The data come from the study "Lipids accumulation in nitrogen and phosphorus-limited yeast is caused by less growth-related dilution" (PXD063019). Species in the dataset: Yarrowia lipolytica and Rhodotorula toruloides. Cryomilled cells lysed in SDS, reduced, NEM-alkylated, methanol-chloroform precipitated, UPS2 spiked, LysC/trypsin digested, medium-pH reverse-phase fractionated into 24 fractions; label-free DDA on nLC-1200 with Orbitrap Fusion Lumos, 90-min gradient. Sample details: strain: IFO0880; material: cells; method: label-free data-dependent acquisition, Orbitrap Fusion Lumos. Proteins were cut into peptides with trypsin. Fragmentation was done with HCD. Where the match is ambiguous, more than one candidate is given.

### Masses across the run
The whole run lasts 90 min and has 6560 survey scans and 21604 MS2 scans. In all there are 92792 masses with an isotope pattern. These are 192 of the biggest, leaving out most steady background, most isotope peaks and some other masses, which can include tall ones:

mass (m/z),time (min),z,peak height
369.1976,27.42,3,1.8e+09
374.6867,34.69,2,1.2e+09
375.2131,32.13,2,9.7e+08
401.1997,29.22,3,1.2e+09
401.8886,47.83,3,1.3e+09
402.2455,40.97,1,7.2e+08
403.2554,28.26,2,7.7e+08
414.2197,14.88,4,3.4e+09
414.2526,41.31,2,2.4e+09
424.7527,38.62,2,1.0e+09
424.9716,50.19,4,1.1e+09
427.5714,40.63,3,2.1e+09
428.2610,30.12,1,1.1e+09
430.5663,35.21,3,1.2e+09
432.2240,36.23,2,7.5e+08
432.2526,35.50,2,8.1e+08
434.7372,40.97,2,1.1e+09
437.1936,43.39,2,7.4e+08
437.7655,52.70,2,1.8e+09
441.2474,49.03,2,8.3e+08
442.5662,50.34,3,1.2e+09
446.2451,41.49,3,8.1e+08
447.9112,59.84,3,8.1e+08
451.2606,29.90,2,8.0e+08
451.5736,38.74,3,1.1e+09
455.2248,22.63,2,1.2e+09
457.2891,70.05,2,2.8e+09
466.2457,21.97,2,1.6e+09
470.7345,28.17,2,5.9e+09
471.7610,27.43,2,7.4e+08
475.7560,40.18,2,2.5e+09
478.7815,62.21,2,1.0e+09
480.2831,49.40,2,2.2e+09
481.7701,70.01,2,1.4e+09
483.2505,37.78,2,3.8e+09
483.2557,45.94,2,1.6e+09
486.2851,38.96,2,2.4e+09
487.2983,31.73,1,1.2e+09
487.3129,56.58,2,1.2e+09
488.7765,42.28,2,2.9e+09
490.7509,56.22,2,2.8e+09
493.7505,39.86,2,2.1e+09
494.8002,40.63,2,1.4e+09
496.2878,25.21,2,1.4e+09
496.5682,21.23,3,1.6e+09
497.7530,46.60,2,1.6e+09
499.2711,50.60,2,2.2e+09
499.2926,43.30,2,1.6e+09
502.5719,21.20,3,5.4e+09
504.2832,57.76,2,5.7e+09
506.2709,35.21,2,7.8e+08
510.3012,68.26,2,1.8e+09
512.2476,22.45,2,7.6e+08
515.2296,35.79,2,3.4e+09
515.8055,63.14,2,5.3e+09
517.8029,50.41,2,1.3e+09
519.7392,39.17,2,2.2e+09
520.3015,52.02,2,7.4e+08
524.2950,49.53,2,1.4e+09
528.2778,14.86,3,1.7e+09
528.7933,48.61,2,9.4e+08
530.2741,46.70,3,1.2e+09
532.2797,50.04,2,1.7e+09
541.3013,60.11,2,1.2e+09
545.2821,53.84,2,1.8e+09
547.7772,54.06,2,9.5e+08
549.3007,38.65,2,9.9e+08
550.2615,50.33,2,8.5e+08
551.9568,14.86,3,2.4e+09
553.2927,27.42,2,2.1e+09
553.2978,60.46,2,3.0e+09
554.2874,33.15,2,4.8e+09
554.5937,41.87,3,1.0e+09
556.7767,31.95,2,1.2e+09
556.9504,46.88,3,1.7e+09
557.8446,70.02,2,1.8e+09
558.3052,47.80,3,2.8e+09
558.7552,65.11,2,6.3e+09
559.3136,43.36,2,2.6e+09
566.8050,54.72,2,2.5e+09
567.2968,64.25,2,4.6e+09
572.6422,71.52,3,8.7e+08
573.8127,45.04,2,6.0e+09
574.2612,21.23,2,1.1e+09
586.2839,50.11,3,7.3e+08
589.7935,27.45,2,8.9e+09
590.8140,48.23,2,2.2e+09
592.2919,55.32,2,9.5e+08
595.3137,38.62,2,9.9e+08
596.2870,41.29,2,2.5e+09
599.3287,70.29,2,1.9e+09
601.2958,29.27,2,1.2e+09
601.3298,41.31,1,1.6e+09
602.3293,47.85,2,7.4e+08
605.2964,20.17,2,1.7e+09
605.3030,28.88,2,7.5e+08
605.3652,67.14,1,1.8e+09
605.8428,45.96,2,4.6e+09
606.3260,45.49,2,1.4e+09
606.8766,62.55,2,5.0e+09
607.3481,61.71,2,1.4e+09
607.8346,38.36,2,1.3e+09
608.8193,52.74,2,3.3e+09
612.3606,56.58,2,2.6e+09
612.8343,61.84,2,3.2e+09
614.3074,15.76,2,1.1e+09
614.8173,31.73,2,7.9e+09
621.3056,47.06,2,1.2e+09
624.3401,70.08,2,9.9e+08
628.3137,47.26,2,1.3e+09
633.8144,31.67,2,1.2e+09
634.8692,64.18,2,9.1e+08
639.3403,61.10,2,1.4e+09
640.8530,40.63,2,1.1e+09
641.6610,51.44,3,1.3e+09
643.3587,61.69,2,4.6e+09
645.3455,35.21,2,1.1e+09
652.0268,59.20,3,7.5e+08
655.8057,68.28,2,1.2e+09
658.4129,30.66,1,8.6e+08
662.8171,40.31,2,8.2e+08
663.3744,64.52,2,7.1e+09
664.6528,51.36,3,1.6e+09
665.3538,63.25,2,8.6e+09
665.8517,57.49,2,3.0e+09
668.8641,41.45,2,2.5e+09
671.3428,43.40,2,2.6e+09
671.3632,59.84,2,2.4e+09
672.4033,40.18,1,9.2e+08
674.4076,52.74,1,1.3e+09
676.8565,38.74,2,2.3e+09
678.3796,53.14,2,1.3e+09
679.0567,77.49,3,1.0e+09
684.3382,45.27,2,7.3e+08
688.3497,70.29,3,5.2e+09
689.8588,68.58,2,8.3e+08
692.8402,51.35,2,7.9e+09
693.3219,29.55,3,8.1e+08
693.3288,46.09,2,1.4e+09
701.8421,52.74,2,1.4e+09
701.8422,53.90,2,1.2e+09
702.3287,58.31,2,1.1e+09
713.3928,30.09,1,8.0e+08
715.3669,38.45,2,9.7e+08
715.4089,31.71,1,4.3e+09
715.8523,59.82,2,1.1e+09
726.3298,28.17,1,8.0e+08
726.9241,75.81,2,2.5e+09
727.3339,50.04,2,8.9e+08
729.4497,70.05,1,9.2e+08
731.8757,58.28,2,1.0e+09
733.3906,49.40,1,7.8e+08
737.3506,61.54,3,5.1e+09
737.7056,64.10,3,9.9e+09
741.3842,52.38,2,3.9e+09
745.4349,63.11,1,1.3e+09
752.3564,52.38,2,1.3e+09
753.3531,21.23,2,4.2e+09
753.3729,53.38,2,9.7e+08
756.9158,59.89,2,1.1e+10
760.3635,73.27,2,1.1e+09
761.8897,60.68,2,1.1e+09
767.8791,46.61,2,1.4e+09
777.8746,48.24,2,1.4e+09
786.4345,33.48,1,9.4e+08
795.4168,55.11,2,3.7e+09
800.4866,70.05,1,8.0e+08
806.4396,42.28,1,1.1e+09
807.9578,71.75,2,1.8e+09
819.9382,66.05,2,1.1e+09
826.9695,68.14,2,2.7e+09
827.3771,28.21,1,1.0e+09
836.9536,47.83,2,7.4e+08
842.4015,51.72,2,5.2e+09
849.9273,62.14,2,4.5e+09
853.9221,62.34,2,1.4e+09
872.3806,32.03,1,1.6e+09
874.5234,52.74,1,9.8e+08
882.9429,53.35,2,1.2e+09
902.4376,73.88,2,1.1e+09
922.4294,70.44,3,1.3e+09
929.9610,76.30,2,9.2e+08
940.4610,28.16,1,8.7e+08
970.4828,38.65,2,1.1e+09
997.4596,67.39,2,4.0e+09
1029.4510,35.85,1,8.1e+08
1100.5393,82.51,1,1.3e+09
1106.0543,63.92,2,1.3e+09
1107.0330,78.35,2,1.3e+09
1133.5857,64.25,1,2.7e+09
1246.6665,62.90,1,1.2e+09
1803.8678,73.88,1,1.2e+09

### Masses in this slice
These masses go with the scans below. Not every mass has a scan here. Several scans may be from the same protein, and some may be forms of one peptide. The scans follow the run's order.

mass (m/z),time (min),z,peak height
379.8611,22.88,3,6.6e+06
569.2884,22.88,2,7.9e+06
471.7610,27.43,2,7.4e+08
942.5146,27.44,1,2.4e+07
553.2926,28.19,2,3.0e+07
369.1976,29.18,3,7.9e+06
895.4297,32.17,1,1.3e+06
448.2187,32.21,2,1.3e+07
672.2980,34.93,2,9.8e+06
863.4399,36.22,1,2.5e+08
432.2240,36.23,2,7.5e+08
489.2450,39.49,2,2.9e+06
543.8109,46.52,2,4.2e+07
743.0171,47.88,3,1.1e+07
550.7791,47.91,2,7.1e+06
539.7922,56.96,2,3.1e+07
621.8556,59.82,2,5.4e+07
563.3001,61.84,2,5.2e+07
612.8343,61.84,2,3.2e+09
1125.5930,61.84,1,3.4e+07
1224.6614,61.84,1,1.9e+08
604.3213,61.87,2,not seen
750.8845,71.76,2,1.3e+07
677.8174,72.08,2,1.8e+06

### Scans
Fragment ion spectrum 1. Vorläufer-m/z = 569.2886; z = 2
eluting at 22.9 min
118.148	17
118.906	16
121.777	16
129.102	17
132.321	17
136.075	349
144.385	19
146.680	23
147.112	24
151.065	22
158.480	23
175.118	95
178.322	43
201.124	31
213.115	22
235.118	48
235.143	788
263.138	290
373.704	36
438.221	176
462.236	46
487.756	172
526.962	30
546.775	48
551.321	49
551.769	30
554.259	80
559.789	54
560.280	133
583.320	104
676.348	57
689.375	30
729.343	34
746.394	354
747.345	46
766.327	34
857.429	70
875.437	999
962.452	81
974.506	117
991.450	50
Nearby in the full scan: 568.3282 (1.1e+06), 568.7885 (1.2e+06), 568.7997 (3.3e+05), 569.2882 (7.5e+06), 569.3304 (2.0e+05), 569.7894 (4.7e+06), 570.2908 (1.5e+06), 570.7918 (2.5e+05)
Peak assignments: 147.112 y1 +K, 462.236 y3 +PW[+31.9898], 689.375 y5 +AR, 746.394 y6 +G, 373.704 y6++, 875.437 y7 +E, 438.221 y7++, 974.506 y8 +V, 487.756 y8++, 263.138 b2 +YV, 676.348 b6, 991.450 b8 +PW[+31.9898], 129.102 y1-H2O, 857.429 y7-H2O, 235.143 a2, 560.280 precursor-H2O++, 136.075 immonium Y
Peptide candidates:
#1 YVEGARPW[+31.9898]K [highly likely, 90%]

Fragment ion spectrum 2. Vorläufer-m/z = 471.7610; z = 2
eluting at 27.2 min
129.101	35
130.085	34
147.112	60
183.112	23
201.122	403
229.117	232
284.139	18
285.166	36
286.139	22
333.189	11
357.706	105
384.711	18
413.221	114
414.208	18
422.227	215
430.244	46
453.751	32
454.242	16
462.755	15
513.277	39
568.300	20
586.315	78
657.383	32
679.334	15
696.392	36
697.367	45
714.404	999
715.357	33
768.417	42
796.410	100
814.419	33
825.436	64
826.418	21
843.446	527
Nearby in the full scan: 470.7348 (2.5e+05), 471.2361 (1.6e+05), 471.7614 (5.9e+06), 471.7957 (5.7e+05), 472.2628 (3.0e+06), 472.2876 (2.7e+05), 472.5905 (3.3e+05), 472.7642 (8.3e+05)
Peak assignments: 147.112 y1 +K, 333.189 y2 +W, 430.244 y3 +P, 657.383 y5 +AR, 714.404 y6 +G, 357.706 y6++, 843.446 y7 +E, 422.227 y7++, 229.117 b2 +VE, 286.139 b3 +G, 513.277 b5 +AR, 796.410 b7 +PW, 129.101 y1-H2O, 130.085 y1-NH3, 413.221 y3-NH3, 285.166 y4-NH3++, 825.436 y7-H2O, 826.418 y7-NH3, 201.122 a2, 768.417 a7, 462.755 precursor-H2O++, 284.139 internal PW, 414.208 internal EGAR
Peptide candidates:
#1 VEGARPWK [almost certain, 99%]

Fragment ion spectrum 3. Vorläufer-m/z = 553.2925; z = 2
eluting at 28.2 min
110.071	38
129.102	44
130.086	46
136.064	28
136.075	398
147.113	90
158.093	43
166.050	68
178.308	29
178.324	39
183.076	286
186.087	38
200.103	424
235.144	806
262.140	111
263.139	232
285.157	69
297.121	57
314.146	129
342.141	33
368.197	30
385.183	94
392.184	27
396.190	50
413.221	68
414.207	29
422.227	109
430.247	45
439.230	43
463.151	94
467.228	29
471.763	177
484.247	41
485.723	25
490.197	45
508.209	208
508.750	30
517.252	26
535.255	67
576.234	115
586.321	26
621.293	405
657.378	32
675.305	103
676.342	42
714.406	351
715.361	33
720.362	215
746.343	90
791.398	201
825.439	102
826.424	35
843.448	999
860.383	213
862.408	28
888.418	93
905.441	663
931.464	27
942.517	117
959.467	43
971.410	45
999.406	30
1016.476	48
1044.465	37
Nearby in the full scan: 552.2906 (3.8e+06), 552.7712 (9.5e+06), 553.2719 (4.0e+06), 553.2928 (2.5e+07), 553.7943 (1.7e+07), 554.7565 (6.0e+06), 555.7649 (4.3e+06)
Against scan 1, the neutral mass is about 31.99 Da lighter. Recurring here: that scan's b2, b6 and y1. Shifted by that mass: that scan's b8 to 959.467, y3 to 430.247, y5 to 657.378, y6 to 714.406, y7 to 843.448.
Peak assignments: 147.113 y1 +K, 430.247 y3 +PW, 657.378 y5 +AR, 714.406 y6 +G, 843.448 y7 +E, 422.227 y7++, 942.517 y8 +V, 471.763 y8++, 263.139 b2 +YV, 392.184 b3 +E, 676.342 b6 +GAR, 959.467 b8 +PW, 129.102 y1-H2O, 130.086 y1-NH3, 413.221 y3-NH3, 825.439 y7-H2O, 826.424 y7-NH3, 235.144 a2, 414.207 internal EGAR, 136.075 immonium Y
Peptide candidates:
#1 YVEGARPWK [almost certain, 99%]

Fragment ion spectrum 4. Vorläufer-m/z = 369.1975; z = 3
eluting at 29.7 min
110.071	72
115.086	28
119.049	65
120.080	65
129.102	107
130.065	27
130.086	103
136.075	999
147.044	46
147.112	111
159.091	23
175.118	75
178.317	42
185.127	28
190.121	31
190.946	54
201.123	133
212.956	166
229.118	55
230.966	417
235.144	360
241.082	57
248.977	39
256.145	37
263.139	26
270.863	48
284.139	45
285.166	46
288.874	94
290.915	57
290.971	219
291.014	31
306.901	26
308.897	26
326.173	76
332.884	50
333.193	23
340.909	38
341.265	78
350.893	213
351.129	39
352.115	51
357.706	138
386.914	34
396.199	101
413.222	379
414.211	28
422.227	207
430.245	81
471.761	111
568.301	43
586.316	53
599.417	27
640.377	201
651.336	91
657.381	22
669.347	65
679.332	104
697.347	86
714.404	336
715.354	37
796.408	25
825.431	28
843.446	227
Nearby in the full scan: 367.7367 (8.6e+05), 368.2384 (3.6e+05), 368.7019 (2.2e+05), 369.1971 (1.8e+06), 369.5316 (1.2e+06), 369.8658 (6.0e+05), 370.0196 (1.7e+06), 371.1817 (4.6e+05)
Same neutral mass as scan 3, at another charge. The peaks in common include that scan's b2, y1, y3, y5, y6, y7, y7++ and y8++.
Peak assignments: 147.112 y1 +K, 333.193 y2 +W, 430.245 y3 +P, 657.381 y5 +AR, 714.404 y6 +G, 357.706 y6++, 843.446 y7 +E, 422.227 y7++, 471.761 y8++ +V, 263.139 b2 +YV, 129.102 y1-H2O, 130.086 y1-NH3, 413.222 y3-NH3, 285.166 y4-NH3++, 825.431 y7-H2O, 235.144 a2, 201.123 internal VE-CO, 229.118 internal VE, 256.145 internal PW-CO, 284.139 internal PW, 414.211 internal EGAR, 136.075 immonium Y, 159.091 immonium W
Peptide candidates:
#1 YVEGARPWK [almost certain, 99%]

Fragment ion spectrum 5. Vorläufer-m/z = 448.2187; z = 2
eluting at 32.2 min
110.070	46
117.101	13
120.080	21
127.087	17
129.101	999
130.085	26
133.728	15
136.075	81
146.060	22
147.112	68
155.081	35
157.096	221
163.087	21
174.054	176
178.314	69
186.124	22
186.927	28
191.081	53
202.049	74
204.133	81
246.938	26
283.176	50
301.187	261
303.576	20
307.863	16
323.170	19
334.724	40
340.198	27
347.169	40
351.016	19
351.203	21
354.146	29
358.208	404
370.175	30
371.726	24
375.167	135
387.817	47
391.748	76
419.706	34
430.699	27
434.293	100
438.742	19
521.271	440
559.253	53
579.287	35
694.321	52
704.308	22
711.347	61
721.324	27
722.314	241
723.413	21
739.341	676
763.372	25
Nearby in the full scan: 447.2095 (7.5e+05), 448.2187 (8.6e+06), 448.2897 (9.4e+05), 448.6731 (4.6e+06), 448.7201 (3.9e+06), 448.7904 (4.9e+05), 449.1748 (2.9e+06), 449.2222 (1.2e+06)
Peak assignments: 147.112 y1 +K, 204.133 y2 +G, 301.187 y3 +P, 358.208 y4 +G, 521.271 y5 +Y, 739.341 y6 +W[+31.9898], 370.175 y6++, 419.706 y7++ +V, 157.096 b2 +GV, 375.167 b3 +W[+31.9898], 130.085 y1-NH3, 186.124 y2-H2O, 283.176 y3-H2O, 340.198 y4-H2O, 722.314 y6-NH3, 129.101 a2, 347.169 a3, 127.087 internal GP-CO, 155.081 internal GP, 136.075 immonium Y
Peptide candidates:
#1 GVW[+31.9898]YGPGK [highly likely, 90%]

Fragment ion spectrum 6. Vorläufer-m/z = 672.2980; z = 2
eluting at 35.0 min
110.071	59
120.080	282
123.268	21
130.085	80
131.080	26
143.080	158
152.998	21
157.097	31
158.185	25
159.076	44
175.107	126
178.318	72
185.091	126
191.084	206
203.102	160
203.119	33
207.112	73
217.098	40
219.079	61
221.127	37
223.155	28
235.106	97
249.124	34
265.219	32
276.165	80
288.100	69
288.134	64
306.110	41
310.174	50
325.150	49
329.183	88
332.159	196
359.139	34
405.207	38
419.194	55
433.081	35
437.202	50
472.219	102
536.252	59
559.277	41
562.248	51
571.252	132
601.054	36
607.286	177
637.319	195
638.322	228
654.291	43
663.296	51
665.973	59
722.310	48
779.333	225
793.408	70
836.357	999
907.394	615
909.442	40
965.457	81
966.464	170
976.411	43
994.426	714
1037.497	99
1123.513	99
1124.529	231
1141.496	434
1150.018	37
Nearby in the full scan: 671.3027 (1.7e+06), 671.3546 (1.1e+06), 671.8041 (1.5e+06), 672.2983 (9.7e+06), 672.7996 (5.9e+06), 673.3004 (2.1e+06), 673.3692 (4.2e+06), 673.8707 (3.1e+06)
Peak assignments: 276.165 y2 +TR, 405.207 y3 +E, 536.252 y4 +M, 607.286 y5 +A, 722.310 y6 +D, 779.333 y7 +G, 836.357 y8 +G, 907.394 y9 +A, 994.426 y10 +S, 1141.496 y11 +F, 571.252 y11++, 203.102 b2 +TT, 437.202 b4 +FS, 976.411 y10-H2O, 562.248 y11-H2O++, 185.091 b2-H2O, 332.159 b3-H2O, 419.194 b4-H2O, 175.107 a2, 663.296 precursor-H2O++, 131.080 internal SA-CO, 159.076 internal SA, 207.112 internal FS-CO, 217.098 internal FS-H2O, 221.127 internal TF-CO, 235.106 internal FS, 249.124 internal TF, 120.080 immonium F
Peptide candidates:
#1 TTFSAGGDAMETR [almost certain, 99%]

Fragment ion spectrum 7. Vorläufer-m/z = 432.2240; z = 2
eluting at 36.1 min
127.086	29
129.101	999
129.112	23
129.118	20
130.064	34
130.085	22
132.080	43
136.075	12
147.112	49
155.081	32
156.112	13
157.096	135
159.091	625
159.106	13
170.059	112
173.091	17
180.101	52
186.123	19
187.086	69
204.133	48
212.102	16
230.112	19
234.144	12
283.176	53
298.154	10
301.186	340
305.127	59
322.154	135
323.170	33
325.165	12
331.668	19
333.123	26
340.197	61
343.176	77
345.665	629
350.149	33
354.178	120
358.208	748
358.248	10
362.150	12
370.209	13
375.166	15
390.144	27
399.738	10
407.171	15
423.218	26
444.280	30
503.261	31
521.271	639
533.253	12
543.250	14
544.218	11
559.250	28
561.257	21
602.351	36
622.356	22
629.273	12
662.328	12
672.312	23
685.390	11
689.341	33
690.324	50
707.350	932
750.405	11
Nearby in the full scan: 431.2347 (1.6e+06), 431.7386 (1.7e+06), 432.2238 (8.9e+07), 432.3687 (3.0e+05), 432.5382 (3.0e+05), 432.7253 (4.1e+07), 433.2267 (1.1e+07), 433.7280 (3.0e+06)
Compared with scan 5, this peptide measures about 31.99 Da lighter. Shared peaks include that scan's b2, y1, y2, y3, y4 and y5. Shifted by that mass, divided by the ion's charge: scan 5's b3 to 343.176, y6 to 707.350, y6++ to 354.178.
Peak assignments: 147.112 y1 +K, 204.133 y2 +G, 301.186 y3 +P, 358.208 y4 +G, 521.271 y5 +Y, 707.350 y6 +W, 354.178 y6++, 157.096 b2 +GV, 343.176 b3 +W, 130.085 y1-NH3, 186.123 y2-H2O, 283.176 y3-H2O, 340.197 y4-H2O, 690.324 y6-NH3, 345.665 y6-NH3++, 325.165 b3-H2O, 129.101 a2, 423.218 precursor-H2O++, 127.086 internal GP-CO, 155.081 internal GP, 212.102 internal GPG, 322.154 internal WY-CO, 350.149 internal WY, 375.166 internal YGPG, 407.171 internal WYG, 136.075 immonium Y, 159.091 immonium W
Peptide candidates:
#1 GVWYGPGK [almost certain, 99%]

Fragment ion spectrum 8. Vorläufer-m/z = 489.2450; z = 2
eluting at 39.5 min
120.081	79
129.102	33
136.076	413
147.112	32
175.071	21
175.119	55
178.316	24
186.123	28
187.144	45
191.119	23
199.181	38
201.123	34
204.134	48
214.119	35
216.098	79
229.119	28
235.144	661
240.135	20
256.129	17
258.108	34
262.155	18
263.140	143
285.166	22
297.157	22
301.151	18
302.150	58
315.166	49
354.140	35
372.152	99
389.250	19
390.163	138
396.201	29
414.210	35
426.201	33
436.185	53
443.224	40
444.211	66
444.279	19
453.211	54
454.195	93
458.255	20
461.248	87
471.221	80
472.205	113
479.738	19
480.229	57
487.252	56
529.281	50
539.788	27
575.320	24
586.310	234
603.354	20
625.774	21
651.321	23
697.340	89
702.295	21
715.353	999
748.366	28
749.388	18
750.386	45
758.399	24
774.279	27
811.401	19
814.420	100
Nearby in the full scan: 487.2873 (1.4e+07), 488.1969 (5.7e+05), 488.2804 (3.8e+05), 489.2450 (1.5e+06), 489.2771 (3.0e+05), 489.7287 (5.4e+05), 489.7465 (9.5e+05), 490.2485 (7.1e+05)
Compared with scan 3, this peptide measures about 128.10 Da lighter. Recurring here: that scan's b2. Shifted by that mass: that scan's y3 to 302.150 (y2 here), y6 to 586.310 (y5 here), y7 to 715.353 (y6 here), y8 to 814.420 (y7 here).
Peak assignments: 302.150 y2 +PW, 458.255 y3 +R, 586.310 y5 +GA, 715.353 y6 +E, 814.420 y7 +V, 263.140 b2 +YV, 697.340 y6-H2O, 235.144 a2, 201.123 internal VE-CO, 229.119 internal VE, 258.108 internal EGA, 285.166 internal GAR, 414.210 internal EGAR, 136.076 immonium Y
Peptide candidates:
#1 YVEGARPW [almost certain, 99%]

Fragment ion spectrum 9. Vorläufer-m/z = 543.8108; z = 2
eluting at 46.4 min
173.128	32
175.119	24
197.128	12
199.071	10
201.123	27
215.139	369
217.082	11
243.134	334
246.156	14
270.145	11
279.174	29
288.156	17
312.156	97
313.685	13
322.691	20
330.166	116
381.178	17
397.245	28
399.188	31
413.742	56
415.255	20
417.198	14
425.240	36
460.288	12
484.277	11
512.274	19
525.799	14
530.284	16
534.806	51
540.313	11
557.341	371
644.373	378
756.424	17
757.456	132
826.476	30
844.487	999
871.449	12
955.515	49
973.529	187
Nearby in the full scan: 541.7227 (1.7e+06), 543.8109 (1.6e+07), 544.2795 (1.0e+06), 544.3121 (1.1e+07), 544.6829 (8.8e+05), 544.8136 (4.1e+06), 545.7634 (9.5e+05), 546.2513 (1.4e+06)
Peak assignments: 175.119 y1 +R, 246.156 y2 +A, 460.288 y4 +TL, 557.341 y5 +P, 279.174 y5++, 644.373 y6 +S, 322.691 y6++, 757.456 y7 +L, 844.487 y8 +S, 973.529 y9 +E, 243.134 b2 +IE, 330.166 b3 +S, 530.284 b5 +LS, 540.313 y5-NH3, 313.685 y6-H2O++, 826.476 y8-H2O, 413.742 y8-H2O++, 955.515 y9-H2O, 312.156 b3-H2O, 425.240 b4-H2O, 512.274 b5-H2O, 215.139 a2, 534.806 precursor-H2O++, 173.128 internal SL-CO, 199.071 internal ES-H2O, 201.123 internal SL, 217.082 internal ES, 270.145 internal SLS-H2O, 288.156 internal SLS, 417.198 internal ESLS
Peptide candidates:
#1 IESLSPTLAR [almost certain, 99%]

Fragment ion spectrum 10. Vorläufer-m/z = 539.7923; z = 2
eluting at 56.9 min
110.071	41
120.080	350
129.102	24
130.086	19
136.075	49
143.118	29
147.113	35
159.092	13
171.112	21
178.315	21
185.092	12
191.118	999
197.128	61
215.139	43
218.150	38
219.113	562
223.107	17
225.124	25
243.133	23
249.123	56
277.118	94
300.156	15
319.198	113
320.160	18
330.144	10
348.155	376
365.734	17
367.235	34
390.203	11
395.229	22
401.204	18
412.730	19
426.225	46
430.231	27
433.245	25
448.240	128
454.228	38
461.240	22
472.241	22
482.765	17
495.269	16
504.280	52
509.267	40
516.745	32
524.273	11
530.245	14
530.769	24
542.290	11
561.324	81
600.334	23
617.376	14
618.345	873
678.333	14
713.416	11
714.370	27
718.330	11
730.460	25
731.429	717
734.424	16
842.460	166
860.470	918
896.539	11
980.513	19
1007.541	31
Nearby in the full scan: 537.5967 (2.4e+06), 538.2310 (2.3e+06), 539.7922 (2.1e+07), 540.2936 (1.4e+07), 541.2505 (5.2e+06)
Peak assignments: 147.113 y1 +K, 218.150 y2 +A, 319.198 y3 +T, 448.240 y4 +E, 561.324 y5 +L, 618.345 y6 +G, 731.429 y7 +I, 860.470 y8 +E, 1007.541 y9 +F, 219.113 b2 +AF, 348.155 b3 +E, 461.240 b4 +I, 129.102 y1-H2O, 130.086 y1-NH3, 430.231 y4-H2O, 600.334 y6-H2O, 713.416 y7-H2O, 842.460 y8-H2O, 495.269 y9-H2O++, 330.144 b3-H2O, 191.118 a2, 320.160 a3, 433.245 a4, 143.118 internal IG-CO, 171.112 internal IG, 215.139 internal EI-CO, 225.124 internal EI-H2O, 243.133 internal EI, 249.123 internal FE-CO, 277.118 internal FE, 300.156 internal EIG, 390.203 internal FEI, 401.204 internal GLET, 120.080 immonium F
Peptide candidates:
#1 AFEIGLETAK [almost certain, 99%]

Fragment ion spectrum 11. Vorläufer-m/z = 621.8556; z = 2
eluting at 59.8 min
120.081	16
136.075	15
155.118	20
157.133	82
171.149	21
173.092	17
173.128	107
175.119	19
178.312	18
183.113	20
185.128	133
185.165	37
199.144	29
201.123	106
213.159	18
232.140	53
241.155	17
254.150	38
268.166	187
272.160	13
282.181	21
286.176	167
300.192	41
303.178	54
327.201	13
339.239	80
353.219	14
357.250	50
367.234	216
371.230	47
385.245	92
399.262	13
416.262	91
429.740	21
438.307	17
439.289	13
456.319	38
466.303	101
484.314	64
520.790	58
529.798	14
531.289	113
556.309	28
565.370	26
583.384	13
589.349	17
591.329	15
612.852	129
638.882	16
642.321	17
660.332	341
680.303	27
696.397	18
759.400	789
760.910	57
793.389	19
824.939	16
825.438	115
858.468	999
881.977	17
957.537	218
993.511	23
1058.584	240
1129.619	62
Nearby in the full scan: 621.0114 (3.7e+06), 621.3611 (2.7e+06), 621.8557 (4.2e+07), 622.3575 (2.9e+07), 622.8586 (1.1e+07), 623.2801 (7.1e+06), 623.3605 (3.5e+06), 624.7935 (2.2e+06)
Peak assignments: 175.119 y1 +R, 232.140 y2 +G, 303.178 y3 +A, 416.262 y4 +I, 531.289 y5 +D, 660.332 y6 +E, 759.400 y7 +V, 858.468 y8 +V, 429.740 y8++, 957.537 y9 +V, 1058.584 y10 +T, 529.798 y10++, 1129.619 y11 +A, 185.128 b2 +LA, 286.176 b3 +T, 385.245 b4 +V, 484.314 b5 +V, 583.384 b6 +V, 642.321 y6-H2O, 520.790 y10-H2O++, 556.309 y11-H2O++, 268.166 b3-H2O, 367.234 b4-H2O, 466.303 b5-H2O, 565.370 b6-H2O, 157.133 a2, 357.250 a4, 456.319 a5, 612.852 precursor-H2O++, 171.149 internal VV-CO, 173.092 internal AT, 173.128 internal TV-CO, 183.113 internal TV-H2O, 199.144 internal VV, 201.123 internal TV, 254.150 internal ATV-H2O, 272.160 internal ATV, 282.181 internal TVV-H2O, 300.192 internal TVV, 371.230 internal ATVV, 399.262 internal TVVV
Peptide candidates:
#1 LATVVVEDIAGR [almost certain, 99%]

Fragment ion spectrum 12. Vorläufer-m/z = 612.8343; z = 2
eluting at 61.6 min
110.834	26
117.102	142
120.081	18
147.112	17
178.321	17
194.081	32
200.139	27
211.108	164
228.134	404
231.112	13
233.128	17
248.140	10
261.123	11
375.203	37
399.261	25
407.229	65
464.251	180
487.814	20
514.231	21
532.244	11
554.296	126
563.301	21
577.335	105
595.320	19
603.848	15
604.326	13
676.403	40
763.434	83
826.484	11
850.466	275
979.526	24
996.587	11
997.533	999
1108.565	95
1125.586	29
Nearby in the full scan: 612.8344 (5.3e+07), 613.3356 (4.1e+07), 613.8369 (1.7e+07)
Peak assignments: 147.112 y1 +K, 407.229 y3 +PY, 464.251 y4 +G, 577.335 y5 +L, 676.403 y6 +V, 763.434 y7 +S, 850.466 y8 +S, 997.533 y9 +F, 1125.586 y10 +Q, 563.301 y10++, 228.134 b2 +VQ, 375.203 b3 +F, 979.526 y9-H2O, 1108.565 y10-NH3, 554.296 y10-H2O++, 211.108 b2-NH3, 532.244 b5-NH3, 200.139 a2, 604.326 precursor-NH3++, 233.128 internal PY-CO, 261.123 internal PY, 120.081 immonium F
Peptide candidates:
#1 VQFSSVLGPYK [almost certain, 99%]

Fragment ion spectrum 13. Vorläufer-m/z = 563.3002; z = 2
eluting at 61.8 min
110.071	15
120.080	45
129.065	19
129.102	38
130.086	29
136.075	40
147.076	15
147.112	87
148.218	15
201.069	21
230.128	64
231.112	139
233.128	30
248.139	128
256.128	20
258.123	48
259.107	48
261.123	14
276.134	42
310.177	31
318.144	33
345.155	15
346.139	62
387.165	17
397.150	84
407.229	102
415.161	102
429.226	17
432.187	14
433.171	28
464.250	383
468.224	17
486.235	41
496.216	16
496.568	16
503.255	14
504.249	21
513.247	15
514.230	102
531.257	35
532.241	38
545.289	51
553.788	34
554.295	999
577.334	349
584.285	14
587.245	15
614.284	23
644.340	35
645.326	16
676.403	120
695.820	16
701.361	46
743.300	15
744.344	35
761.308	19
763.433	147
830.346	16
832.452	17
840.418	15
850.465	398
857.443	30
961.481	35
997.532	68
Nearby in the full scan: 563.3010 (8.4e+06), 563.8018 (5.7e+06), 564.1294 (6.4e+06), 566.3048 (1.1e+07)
Against scan 12, the neutral mass is about 99.07 Da lighter. The two peak together, so the shorter may have broken off the longer in the ion source. The peaks in common include scan 12's y1, y3, y4, y5, y6, y7, y8 and y9. Moved by the same mass: scan 12's b3 to 276.134 (b2 here).
Peak assignments: 147.112 y1 +K, 310.177 y2 +Y, 407.229 y3 +P, 464.250 y4 +G, 577.334 y5 +L, 676.403 y6 +V, 763.433 y7 +S, 850.465 y8 +S, 997.532 y9 +F, 276.134 b2 +QF, 129.102 y1-H2O, 130.086 y1-NH3, 832.452 y8-H2O, 258.123 b2-H2O, 259.107 b2-NH3, 345.155 b3-H2O, 346.139 b3-NH3, 432.187 b4-H2O, 433.171 b4-NH3, 531.257 b5-H2O, 532.241 b5-NH3, 644.340 b6-H2O, 645.326 b6-NH3, 701.361 b7-H2O, 961.481 b9-H2O, 248.139 a2, 554.295 precursor-H2O++, 233.128 internal PY-CO, 261.123 internal PY, 318.144 internal GPY, 120.080 immonium F, 136.075 immonium Y
Peptide candidates:
#1 QFSSVLGPYK [almost certain, 99%]

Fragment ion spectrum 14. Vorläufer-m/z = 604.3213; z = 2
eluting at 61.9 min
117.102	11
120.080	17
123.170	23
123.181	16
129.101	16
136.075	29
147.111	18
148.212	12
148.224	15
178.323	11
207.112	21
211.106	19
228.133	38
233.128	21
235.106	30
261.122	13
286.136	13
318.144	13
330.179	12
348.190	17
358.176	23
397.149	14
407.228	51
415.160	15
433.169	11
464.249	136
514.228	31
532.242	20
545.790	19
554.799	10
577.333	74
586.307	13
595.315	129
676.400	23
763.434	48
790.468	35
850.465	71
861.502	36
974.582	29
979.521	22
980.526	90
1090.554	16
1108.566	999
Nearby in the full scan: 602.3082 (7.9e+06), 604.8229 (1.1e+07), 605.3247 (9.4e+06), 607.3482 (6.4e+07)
Peak assignments: nothing assigned
Peptide candidates: unassigned

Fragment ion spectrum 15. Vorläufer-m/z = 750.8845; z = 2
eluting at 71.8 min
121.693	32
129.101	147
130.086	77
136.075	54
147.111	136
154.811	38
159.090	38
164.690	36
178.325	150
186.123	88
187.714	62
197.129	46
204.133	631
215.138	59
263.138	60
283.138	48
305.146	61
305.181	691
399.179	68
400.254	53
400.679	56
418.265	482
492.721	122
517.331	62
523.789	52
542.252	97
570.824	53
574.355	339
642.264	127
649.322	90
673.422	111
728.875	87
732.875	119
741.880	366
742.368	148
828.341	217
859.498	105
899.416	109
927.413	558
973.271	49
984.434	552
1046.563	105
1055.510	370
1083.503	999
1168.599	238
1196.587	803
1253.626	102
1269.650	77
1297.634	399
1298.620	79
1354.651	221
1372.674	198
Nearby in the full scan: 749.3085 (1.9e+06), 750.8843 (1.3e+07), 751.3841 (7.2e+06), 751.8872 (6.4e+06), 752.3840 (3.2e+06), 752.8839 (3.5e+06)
Peak assignments: 147.111 y1 +K, 204.133 y2 +G, 305.181 y3 +T, 418.265 y4 +L, 517.331 y5 +V, 574.355 y6 +G, 673.422 y7 +V, 859.498 y8 +W, 399.179 b3 +[-17.0265]-QMR, 642.264 b5 +NE, 828.341 b6 +W, 927.413 b7 +V, 984.434 b8 +G, 492.721 b8++, 1083.503 b9 +V, 542.252 b9++, 1196.587 b10 +L, 1297.634 b11 +T, 649.322 b11++, 1354.651 b12 +G, 129.101 y1-H2O, 130.086 y1-NH3, 186.123 y2-H2O, 400.254 y4-H2O, 899.416 a7, 1055.510 a9, 741.880 precursor-H2O++, 742.368 precursor-NH3++, 197.129 internal LT-H2O, 215.138 internal LT, 159.090 immonium W
Peptide candidates:
#1 [-17.0265]-QMRNEWVGVLTGK [almost certain, 99%]

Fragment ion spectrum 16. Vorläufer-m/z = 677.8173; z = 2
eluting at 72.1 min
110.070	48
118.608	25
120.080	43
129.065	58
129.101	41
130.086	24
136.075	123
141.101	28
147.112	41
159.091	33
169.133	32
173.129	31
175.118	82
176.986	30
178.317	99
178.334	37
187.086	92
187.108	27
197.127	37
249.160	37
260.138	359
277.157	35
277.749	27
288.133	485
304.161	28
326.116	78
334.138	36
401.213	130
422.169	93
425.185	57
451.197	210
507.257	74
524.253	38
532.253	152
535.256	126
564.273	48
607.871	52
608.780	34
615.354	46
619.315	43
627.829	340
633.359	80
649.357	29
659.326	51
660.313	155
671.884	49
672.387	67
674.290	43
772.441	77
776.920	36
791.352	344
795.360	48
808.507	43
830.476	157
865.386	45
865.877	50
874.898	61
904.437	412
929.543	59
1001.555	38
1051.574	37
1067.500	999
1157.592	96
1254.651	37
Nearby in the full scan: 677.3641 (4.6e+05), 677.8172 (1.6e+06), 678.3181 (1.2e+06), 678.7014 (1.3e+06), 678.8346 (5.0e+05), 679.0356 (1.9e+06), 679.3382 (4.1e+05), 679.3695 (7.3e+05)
Peak assignments: 175.118 y1 +R, 304.161 y2 +E, 401.213 y3 +P, 532.253 y4 +M, 660.313 y5 +Q, 791.352 y6 +M, 904.437 y7 +L, 1067.500 y8 +Y, 288.133 b2 +TW, 451.197 b3 +Y, 260.138 a2, 249.160 internal YL-CO, 277.157 internal YL, 136.075 immonium Y, 159.091 immonium W
Peptide candidates:
#1 TWYLMQMPER [almost certain, 99%]

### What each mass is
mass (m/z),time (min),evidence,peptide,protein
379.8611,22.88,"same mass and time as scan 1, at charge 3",YVEGARPW[+31.9898]K,Glutamate dehydrogenase (A0A2T0AFQ8)
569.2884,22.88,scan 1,YVEGARPW[+31.9898]K,Glutamate dehydrogenase (A0A2T0AFQ8)
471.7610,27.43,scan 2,VEGARPWK,Glutamate dehydrogenase (A0A2T0AFQ8)
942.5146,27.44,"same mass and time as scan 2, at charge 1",VEGARPWK,Glutamate dehydrogenase (A0A2T0AFQ8)
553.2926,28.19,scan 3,YVEGARPWK,Glutamate dehydrogenase (A0A2T0AFQ8)
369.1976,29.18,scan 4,YVEGARPWK,Glutamate dehydrogenase (A0A2T0AFQ8)
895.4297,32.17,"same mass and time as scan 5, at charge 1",GVW[+31.9898]YGPGK,Glutamate dehydrogenase (A0A2T0AFQ8)
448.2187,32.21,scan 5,GVW[+31.9898]YGPGK,Glutamate dehydrogenase (A0A2T0AFQ8)
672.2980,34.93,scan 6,TTFSAGGDAMETR,Glutaminase GtaA (A0A2T0A0M7)
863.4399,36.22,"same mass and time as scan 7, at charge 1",GVWYGPGK,Glutamate dehydrogenase (A0A2T0AFQ8)
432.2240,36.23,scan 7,GVWYGPGK,Glutamate dehydrogenase (A0A2T0AFQ8)
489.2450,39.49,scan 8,YVEGARPW,Glutamate dehydrogenase (A0A2T0AFQ8)
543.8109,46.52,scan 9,IESLSPTLAR,Conserved oligomeric Golgi complex subunit 2 (A0A2T0AJ28)
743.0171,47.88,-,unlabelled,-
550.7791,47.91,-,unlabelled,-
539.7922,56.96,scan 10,AFEIGLETAK,Glutamate dehydrogenase (A0A2T0AFQ8)
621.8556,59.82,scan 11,LATVVVEDIAGR,Conserved oligomeric Golgi complex subunit 2 (A0A2T0AJ28)
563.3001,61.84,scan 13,QFSSVLGPYK,Glutamate dehydrogenase (A0A2T0AFQ8)
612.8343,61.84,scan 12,VQFSSVLGPYK,Glutamate dehydrogenase (A0A2T0AFQ8)
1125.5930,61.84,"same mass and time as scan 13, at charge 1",QFSSVLGPYK,Glutamate dehydrogenase (A0A2T0AFQ8)
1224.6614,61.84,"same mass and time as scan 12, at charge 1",VQFSSVLGPYK,Glutamate dehydrogenase (A0A2T0AFQ8)
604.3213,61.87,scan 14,unlabelled,-
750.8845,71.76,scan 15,[-17.0265]-QMRNEWVGVLTGK,Glutamate dehydrogenase (A0A2T0AFQ8)
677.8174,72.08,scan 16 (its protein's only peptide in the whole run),TWYLMQMPER,Cleavage and polyadenylation specificity factor subunit 5 (A0A2T0A3Y7) (rests on one peptide)

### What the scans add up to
- Scans 1, 2, 3, 4, 5, 7, 8, 10, 12, 13 and 15: 8 peptides of Glutamate dehydrogenase (AAT19DRAFT_12248, A0A2T0AFQ8). These scans cover residues 63-73, 166-178, 287-295, 355-362 and 401-410 of its 444 residues.
- Scans 9 and 11: 2 peptides of Conserved oligomeric Golgi complex subunit 2 (AAT19DRAFT_9067, A0A2T0AJ28). These scans cover residues 458-467 and 751-762 of its 856 residues.